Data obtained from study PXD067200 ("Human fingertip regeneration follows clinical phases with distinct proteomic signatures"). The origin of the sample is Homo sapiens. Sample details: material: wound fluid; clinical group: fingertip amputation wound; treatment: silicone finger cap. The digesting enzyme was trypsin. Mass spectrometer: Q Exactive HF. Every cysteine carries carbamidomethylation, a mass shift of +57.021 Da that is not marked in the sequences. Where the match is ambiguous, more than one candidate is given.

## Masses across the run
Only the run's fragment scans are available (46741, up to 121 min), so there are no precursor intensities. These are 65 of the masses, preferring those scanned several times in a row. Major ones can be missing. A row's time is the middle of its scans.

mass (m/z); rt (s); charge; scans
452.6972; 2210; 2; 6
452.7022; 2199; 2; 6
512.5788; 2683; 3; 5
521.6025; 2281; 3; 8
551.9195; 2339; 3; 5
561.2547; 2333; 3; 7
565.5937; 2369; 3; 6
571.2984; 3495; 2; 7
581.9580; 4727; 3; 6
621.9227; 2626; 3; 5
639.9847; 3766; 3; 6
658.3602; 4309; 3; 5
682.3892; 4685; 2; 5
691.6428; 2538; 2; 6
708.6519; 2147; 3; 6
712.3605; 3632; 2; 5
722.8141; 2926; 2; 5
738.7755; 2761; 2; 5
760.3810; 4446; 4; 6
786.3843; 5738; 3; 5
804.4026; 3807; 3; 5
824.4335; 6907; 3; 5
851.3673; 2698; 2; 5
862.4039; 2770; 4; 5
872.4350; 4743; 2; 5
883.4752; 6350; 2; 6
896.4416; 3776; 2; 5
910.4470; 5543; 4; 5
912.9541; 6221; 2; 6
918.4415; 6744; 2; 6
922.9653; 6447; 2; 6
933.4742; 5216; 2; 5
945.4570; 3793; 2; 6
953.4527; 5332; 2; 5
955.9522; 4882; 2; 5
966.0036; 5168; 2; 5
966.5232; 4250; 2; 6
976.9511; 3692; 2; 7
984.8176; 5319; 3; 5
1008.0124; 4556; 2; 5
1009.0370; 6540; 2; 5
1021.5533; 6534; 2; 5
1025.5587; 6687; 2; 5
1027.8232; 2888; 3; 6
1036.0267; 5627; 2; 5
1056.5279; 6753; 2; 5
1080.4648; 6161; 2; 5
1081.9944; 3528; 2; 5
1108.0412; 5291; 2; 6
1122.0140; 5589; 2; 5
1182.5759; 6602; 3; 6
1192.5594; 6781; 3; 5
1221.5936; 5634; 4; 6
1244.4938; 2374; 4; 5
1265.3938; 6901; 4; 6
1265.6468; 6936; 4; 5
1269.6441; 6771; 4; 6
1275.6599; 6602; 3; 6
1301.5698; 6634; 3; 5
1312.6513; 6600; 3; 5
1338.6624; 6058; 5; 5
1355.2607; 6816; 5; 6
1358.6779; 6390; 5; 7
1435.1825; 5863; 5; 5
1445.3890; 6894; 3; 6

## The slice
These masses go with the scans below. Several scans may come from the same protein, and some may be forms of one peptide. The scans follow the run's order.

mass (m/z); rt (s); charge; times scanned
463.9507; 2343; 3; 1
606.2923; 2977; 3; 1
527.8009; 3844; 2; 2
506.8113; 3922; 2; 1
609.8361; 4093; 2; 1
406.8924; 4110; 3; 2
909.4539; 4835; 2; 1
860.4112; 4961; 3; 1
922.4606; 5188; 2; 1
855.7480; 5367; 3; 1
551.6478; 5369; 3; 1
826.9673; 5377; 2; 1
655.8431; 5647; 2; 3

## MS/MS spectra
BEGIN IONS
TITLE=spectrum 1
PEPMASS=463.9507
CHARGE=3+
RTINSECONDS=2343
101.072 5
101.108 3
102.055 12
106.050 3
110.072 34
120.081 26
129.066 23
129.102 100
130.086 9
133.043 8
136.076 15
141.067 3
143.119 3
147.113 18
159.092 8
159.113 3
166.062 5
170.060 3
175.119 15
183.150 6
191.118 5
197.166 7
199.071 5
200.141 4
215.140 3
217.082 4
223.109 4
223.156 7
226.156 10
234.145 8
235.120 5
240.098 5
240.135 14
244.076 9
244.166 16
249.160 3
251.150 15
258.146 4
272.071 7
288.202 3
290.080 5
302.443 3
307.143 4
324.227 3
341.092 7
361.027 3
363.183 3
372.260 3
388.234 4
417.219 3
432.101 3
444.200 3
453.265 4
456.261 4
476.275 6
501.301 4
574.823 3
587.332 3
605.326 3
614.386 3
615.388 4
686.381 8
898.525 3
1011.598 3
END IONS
Annotation: 101.108 (a1); 102.055 (immonium E); 110.072 (immonium H); 120.081 (immonium F); 129.102 (y1-H2O); 130.086 (y1-NH3); 147.113 (y1); 226.156 (y2-H2O); 244.166 (y2); 372.260 (y3); 501.301 (y4); 574.823 (y9^2); 614.386 (y5); 898.525 (y7); 1011.598 (y8)
Proposed sequence: KLHIFHIEKPK 99%
Protein: Serpin B10 (SERPINB10, P48595)

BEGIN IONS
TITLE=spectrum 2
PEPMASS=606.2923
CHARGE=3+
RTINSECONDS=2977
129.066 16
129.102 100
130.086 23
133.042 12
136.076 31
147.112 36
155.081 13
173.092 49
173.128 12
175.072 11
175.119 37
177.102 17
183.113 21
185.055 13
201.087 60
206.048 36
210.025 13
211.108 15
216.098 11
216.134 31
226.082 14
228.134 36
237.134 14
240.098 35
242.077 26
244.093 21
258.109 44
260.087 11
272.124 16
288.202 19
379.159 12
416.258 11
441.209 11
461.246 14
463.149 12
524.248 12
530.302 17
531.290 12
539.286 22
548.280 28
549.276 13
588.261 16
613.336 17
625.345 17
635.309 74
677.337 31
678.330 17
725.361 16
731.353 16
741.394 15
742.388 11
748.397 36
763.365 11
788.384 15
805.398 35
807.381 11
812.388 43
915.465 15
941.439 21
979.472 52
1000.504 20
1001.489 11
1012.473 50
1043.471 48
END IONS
Annotation: 129.102 (y1-H2O); 130.086 (y1-NH3); 147.112 (y1); 211.108 (b2-NH3); 228.134 (b2); 979.472 (y8-CH4SO); 1043.471 (y8)
Proposed sequence: INETTSKPVQMM(ox)FM(ox)K 55%; or INETTSKPVQM(ox)MFM(ox)K 25%; or INETTSKPVQM(ox)M(ox)FMK 10%
Protein: Serpin B10 (SERPINB10, P48595)
Likely interfering peptide: AEAESWYQTK, charge 2, m/z 606.78; its peaks: 201.087 (b2); 272.124 (b3); 725.361 (y5); 812.388 (y6); 941.439 (y7); 1012.473 (y8)

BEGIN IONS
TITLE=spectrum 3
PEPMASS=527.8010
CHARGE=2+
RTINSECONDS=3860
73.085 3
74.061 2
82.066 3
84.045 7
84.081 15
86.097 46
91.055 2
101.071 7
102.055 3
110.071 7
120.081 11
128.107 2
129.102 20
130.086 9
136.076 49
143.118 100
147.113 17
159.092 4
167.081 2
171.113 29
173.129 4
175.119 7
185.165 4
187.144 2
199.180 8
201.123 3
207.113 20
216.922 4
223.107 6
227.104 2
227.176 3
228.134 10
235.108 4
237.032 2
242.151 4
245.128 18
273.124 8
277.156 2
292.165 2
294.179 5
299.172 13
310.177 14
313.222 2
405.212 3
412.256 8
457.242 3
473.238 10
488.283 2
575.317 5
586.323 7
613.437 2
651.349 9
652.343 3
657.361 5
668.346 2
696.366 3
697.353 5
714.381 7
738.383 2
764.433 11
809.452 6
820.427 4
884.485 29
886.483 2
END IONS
Annotation: 84.045 (immonium Q-NH3); 84.081 (immonium K-NH3); 86.097 (immonium L/I); 101.071 (immonium Q); 129.102 (y1-H2O); 130.086 (y1-NH3); 136.076 (immonium Y); 143.118 (a2); 147.113 (y1); 171.113 (b2); 228.134 (b3); 242.151 (internal LQ); 277.156 (internal LY); 292.165 (y2-H2O); 299.172 (internal GLQ); 310.177 (y2); 405.212 (internal QLY); 412.256 (internal GLQL); 473.238 (y3); 586.323 (y4); 697.353 (y5-NH3); 714.381 (y5); 884.485 (y7)
Proposed sequence: AVGLQLYYK 99%
Protein: Serpin B10 (SERPINB10, P48595)

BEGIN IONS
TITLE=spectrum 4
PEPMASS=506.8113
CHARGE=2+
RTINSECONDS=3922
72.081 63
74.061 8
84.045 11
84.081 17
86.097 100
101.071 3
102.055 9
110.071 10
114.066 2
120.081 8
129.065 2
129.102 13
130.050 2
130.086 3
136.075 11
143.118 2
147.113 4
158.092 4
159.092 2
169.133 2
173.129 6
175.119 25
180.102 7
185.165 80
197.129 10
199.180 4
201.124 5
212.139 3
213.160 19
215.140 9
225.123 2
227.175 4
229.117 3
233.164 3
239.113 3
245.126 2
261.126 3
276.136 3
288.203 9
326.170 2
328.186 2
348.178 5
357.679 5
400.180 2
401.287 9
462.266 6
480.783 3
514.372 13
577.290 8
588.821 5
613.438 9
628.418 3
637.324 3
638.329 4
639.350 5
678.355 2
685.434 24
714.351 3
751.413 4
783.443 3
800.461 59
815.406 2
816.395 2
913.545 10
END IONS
Annotation: 72.081 (immonium V); 86.097 (immonium L/I); 158.092 (y1-NH3); 175.119 (y1); 185.165 (a2); 199.180 (internal LI-CO); 201.124 (internal LD-CO); 213.160 (b2); 227.175 (internal LI); 229.117 (internal LD); 288.203 (y2); 328.186 (b3); 400.180 (internal LDGN); 401.287 (y3); 514.372 (y4); 628.418 (y5); 685.434 (y6); 783.443 (y7-NH3); 800.461 (y7); 913.545 (y8)
Proposed sequence: VLDGNLIIR 99%
Protein: Inter-alpha-trypsin inhibitor heavy chain H4 (ITIH4, Q14624)

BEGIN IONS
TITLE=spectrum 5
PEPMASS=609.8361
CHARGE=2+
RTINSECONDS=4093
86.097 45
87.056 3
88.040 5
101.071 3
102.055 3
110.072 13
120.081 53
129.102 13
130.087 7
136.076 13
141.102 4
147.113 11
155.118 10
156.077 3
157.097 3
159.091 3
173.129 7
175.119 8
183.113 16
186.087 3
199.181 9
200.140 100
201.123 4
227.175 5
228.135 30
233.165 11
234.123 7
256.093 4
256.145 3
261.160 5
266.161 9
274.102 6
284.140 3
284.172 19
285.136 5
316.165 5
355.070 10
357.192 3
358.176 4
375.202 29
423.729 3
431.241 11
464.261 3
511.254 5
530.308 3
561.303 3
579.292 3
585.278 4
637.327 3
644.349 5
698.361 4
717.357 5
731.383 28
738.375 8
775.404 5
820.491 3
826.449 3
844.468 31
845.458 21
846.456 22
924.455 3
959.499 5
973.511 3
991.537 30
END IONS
Annotation: 86.097 (immonium L/I); 87.056 (a1); 110.072 (immonium H); 120.081 (immonium F); 129.102 (y1-H2O); 130.087 (y1-NH3); 147.113 (y1); 173.129 (internal LS-CO); 183.113 (internal LS-H2O); 200.140 (a2); 201.123 (internal LS); 228.135 (b2); 233.165 (internal LF-CO); 261.160 (internal LF); 266.161 (y2-H2O); 284.172 (y2); 285.136 (internal FH); 357.192 (b3-H2O); 358.176 (b3-NH3); 375.202 (b3); 431.241 (y3); 530.308 (y4); 644.349 (y5); 731.383 (y6); 844.468 (y7); 991.537 (y8)
Proposed sequence: NLFLSNVFHK 99%
Protein: Serpin B10 (SERPINB10, P48595)

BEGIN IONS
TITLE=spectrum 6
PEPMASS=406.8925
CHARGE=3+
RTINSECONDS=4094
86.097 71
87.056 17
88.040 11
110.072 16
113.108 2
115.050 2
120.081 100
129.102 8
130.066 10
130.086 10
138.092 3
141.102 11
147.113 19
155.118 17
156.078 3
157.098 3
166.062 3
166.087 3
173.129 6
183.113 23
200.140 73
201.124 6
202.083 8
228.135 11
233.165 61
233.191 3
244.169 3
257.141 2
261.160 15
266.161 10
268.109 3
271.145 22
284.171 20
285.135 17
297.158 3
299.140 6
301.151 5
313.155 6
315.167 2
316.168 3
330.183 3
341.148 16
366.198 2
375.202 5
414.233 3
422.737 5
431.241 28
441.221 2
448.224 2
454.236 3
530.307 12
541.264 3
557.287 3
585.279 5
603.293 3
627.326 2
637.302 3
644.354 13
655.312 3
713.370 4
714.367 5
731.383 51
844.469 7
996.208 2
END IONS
The same neutral mass as scan 5, at another charge and at about the same time. Shared peaks include scan 5's b3, y1, y2, y3, y4, y5, y6 and y7.
Annotation: 86.097 (immonium L/I); 87.056 (a1); 110.072 (immonium H); 120.081 (immonium F); 129.102 (y1-H2O); 130.086 (y1-NH3); 147.113 (y1); 173.129 (internal LS-CO); 183.113 (internal LS-H2O); 200.140 (a2); 201.124 (internal LS); 202.083 (internal SN); 228.135 (b2); 233.165 (internal LF-CO); 257.141 (y4-NH3^2); 261.160 (internal LF); 266.161 (y2-H2O); 284.171 (y2); 285.135 (internal FH); 297.158 (internal LSN-H2O); 301.151 (internal SNV); 315.167 (internal LSN); 366.198 (y6^2); 375.202 (b3); 414.233 (internal LSNV); 422.737 (y7^2); 431.241 (y3); 530.307 (y4); 627.326 (y5-NH3); 644.354 (y5); 713.370 (y6-H2O); 731.383 (y6); 844.469 (y7)
Proposed sequence: NLFLSNVFHK 99%
Protein: Serpin B10 (SERPINB10, P48595)

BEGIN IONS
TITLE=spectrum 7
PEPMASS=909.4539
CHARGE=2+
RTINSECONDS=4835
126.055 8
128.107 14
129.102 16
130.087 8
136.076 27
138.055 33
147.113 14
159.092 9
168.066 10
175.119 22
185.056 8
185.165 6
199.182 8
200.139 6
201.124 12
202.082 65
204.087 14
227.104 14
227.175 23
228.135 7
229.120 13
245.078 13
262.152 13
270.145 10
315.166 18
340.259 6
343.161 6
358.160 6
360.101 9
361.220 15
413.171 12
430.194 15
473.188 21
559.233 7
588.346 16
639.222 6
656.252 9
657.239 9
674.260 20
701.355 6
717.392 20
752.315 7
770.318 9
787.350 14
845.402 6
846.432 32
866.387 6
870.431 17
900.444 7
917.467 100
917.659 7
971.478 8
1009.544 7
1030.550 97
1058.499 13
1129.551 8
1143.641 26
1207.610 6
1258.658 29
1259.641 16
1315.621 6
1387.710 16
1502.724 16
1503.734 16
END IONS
Annotation: 175.119 (y1); 185.056 (b2-NH3); 202.082 (b2); 262.152 (y2); 315.166 (b3); 900.444 (precursor-H2O^2); 917.467 (y8); 1030.550 (y9); 1503.734 (y13)
Proposed sequence: NSISDDRLETQSLPSR 65%; or anything else 35%
Protein: Tyrosine-protein phosphatase non-receptor type 4 (PTPN4, P29074), if the peptide is right

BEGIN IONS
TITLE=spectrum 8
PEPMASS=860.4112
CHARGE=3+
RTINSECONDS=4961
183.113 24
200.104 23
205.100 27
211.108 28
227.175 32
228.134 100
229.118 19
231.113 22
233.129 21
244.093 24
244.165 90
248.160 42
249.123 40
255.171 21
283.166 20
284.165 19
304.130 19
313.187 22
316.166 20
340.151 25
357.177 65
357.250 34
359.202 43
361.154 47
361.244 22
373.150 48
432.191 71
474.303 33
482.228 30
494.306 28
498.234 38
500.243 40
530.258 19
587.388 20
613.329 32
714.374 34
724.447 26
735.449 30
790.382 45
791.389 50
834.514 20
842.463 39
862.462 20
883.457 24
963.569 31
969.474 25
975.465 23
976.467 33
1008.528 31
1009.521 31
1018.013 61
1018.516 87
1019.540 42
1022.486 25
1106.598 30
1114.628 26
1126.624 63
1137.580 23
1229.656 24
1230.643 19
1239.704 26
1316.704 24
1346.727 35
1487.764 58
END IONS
Annotation: 211.108 (b2-NH3); 228.134 (b2); 244.165 (y2); 340.151 (b3-NH3); 357.177 (b3); 357.250 (y3); 494.306 (y4); 735.449 (y6); 834.514 (y7); 963.569 (y8); 1126.624 (y9); 1239.704 (y10)
Proposed sequence: LNEWTSADM(ox)M(ox)ELYEVQLHLPK 98%
Protein: Serpin B10 (SERPINB10, P48595)

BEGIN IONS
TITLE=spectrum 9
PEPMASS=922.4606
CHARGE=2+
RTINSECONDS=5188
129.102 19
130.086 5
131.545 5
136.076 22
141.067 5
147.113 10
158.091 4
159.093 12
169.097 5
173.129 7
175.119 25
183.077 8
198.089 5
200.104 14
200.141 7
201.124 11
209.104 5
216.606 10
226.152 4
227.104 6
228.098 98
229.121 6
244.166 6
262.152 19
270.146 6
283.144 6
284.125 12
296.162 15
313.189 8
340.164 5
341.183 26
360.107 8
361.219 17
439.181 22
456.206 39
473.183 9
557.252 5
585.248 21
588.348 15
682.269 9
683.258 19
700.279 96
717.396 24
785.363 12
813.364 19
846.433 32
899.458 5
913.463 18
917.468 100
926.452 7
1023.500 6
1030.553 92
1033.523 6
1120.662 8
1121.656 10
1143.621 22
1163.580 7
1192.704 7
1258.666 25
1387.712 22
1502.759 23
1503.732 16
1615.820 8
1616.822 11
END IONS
Annotation: 141.067 (b1); 158.091 (y1-NH3); 175.119 (y1); 200.104 (a2); 228.098 (b2); 262.152 (y2); 313.189 (a3); 341.183 (b3); 899.458 (y8-H2O); 913.463 (precursor-H2O^2); 917.468 (y8); 1030.553 (y9); 1503.732 (y13); 1616.822 (y14)
Proposed sequence: (+26)-NSISDDRLETQSLPSR 40%; or anything else 60%
Protein: Tyrosine-protein phosphatase non-receptor type 4 (PTPN4, P29074), if the peptide is right

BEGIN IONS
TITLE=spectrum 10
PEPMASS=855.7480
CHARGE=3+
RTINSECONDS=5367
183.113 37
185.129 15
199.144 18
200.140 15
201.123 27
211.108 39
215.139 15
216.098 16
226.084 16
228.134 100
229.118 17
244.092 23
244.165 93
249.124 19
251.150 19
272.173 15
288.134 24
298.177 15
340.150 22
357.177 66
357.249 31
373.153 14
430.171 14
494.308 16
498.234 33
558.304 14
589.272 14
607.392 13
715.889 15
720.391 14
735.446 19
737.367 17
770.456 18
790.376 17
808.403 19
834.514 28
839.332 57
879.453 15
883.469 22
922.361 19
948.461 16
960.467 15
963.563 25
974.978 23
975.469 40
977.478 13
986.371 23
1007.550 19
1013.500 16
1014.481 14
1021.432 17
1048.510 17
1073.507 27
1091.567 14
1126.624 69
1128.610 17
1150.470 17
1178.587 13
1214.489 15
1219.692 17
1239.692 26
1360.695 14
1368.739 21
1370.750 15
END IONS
Annotation: 200.140 (a2); 211.108 (b2-NH3); 228.134 (b2); 244.165 (y2); 340.150 (b3-NH3); 357.177 (b3); 357.249 (y3); 430.171 (internal NEW); 494.308 (y4); 607.392 (y5); 735.446 (y6); 834.514 (y7); 960.467 (y16^2); 963.563 (y8); 1126.624 (y9); 1239.692 (y10); 1368.739 (y11)
Proposed sequence: LNEWTSADMM(ox)ELYEVQLHLPK isolated at M+2 50%; or LNEWTSADM(ox)MELYEVQLHLPK isolated at M+2 50%
Protein: Serpin B10 (SERPINB10, P48595)

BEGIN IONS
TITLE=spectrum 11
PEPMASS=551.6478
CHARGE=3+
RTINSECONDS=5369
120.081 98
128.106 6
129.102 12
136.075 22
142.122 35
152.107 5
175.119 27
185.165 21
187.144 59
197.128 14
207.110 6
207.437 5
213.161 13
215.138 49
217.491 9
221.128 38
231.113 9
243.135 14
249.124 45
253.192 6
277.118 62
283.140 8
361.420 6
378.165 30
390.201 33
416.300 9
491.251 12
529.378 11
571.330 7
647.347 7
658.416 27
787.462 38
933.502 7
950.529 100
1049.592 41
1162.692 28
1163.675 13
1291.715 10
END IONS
Annotation: 120.081 (immonium F); 136.075 (immonium Y); 175.119 (y1); 185.165 (internal LV-CO); 187.144 (a2); 197.128 (b2-H2O); 213.161 (internal LV); 215.138 (b2); 221.128 (internal TF-CO); 231.113 (internal TF-H2O); 243.135 (internal EL); 249.124 (internal TF); 277.118 (internal FE); 378.165 (internal TFE); 390.201 (internal FEL); 416.300 (y3); 491.251 (b4); 529.378 (y4); 658.416 (y5); 787.462 (y6); 933.502 (y7-NH3); 950.529 (y7); 1049.592 (y8); 1162.692 (y9); 1291.715 (y10)
Proposed sequence: ITFELVYEELLKR 99%
Protein: Inter-alpha-trypsin inhibitor heavy chain H4 (ITIH4, Q14624)

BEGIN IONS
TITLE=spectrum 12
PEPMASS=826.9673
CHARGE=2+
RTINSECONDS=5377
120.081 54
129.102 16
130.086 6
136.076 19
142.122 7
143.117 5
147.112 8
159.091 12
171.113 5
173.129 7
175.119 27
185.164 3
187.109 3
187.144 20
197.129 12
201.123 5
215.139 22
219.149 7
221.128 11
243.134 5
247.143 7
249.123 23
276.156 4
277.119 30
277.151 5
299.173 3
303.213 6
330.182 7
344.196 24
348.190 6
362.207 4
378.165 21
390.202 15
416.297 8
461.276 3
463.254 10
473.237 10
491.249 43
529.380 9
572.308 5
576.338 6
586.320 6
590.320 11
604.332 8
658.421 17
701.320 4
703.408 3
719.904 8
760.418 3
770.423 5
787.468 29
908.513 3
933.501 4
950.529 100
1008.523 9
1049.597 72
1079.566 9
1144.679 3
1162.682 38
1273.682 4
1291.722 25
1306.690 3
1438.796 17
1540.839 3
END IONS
Same neutral mass as scan 11, in a different charge state and at about the same time. Recurring here: scan 11's y3, y4, y5, y6, y7, y8, y9 and y10.
Annotation: 120.081 (immonium F); 136.076 (immonium Y); 175.119 (y1); 187.144 (a2); 197.129 (b2-H2O); 215.139 (b2); 221.128 (internal TF-CO); 243.134 (internal EL); 249.123 (internal TF); 277.119 (internal FE); 303.213 (y2); 344.196 (b3-H2O); 362.207 (b3); 378.165 (internal TFE); 390.202 (internal FEL); 416.297 (y3); 463.254 (a4); 473.237 (b4-H2O); 491.249 (b4); 529.380 (y4); 576.338 (a5); 586.320 (b5-H2O); 604.332 (b5); 658.421 (y5); 703.408 (b6); 719.904 (y11^2); 770.423 (y12^2); 787.468 (y6); 933.501 (y7-NH3); 950.529 (y7); 1049.597 (y8); 1144.679 (y9-H2O); 1162.682 (y9); 1291.722 (y10); 1438.796 (y11)
Proposed sequence: ITFELVYEELLKR 99%
Protein: Inter-alpha-trypsin inhibitor heavy chain H4 (ITIH4, Q14624)
Likely interfering peptide: FVTVQATFGTQVVEK, charge 2, m/z 827.45; its peaks: 147.112 (y1); 247.143 (b2); 276.156 (y2); 348.190 (b3); 760.418 (y7); 1079.566 (y10); 1306.690 (y12)

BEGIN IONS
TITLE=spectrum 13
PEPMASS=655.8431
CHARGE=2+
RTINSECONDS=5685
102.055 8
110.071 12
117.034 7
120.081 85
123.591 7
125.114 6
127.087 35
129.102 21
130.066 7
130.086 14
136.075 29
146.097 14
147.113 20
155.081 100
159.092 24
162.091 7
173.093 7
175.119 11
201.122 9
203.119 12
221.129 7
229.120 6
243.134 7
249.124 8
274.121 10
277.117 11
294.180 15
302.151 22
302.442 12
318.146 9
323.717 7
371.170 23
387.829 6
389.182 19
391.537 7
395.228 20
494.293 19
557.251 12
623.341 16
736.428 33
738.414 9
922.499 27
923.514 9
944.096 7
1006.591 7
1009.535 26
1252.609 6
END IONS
Annotation: 102.055 (immonium E); 120.081 (immonium F); 127.087 (a2); 129.102 (y1-H2O); 130.086 (y1-NH3); 147.113 (y1); 155.081 (b2); 159.092 (immonium W); 201.122 (internal VT); 221.129 (internal TF-CO); 229.120 (internal EV); 243.134 (internal IE); 249.124 (internal TF); 274.121 (internal SW); 294.180 (y2); 302.151 (b3); 371.170 (b4-H2O); 389.182 (b4); 395.228 (y3); 494.293 (y4); 557.251 (b5-H2O); 623.341 (y5); 736.428 (y6); 922.499 (y7); 1009.535 (y8)
Proposed sequence: (+26)-AGFSWIEVTFK 90%
Protein: Inter-alpha-trypsin inhibitor heavy chain H4 (ITIH4, Q14624)

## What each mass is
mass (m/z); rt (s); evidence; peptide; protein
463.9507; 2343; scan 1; KLHIFHIEKPK; SERPINB10
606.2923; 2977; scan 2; INETTSKPVQMM(ox)FM(ox)K (site uncertain); SERPINB10
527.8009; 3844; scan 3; AVGLQLYYK; SERPINB10
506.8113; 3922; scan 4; VLDGNLIIR; ITIH4
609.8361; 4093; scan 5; NLFLSNVFHK; SERPINB10
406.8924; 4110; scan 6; NLFLSNVFHK; SERPINB10
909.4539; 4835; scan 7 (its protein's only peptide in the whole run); NSISDDRLETQSLPSR (uncertain); PTPN4, if the peptide is right (rests on one peptide)
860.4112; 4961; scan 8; LNEWTSADM(ox)M(ox)ELYEVQLHLPK; SERPINB10
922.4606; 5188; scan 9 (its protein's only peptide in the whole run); (+26)-NSISDDRLETQSLPSR (only a guess); PTPN4, if the peptide is right (rests on one peptide)
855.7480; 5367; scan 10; LNEWTSADMM(ox)ELYEVQLHLPK isolated at M+2 (site uncertain); SERPINB10
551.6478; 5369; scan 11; ITFELVYEELLKR; ITIH4
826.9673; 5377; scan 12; ITFELVYEELLKR; ITIH4
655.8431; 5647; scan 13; (+26)-AGFSWIEVTFK; ITIH4

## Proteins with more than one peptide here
- Scans 1, 2, 3, 5, 6, 8 and 10: 5 peptides of Serpin B10 (SERPINB10, P48595). These scans cover residues 209-223, 225-244, 273-293 and 330-339 of its 397 residues.
- Scans 4, 11, 12 and 13: 3 peptides of Inter-alpha-trypsin inhibitor heavy chain H4 (ITIH4, Q14624). These scans cover residues 140-152, 232-240 and 778-788 of its 930 residues.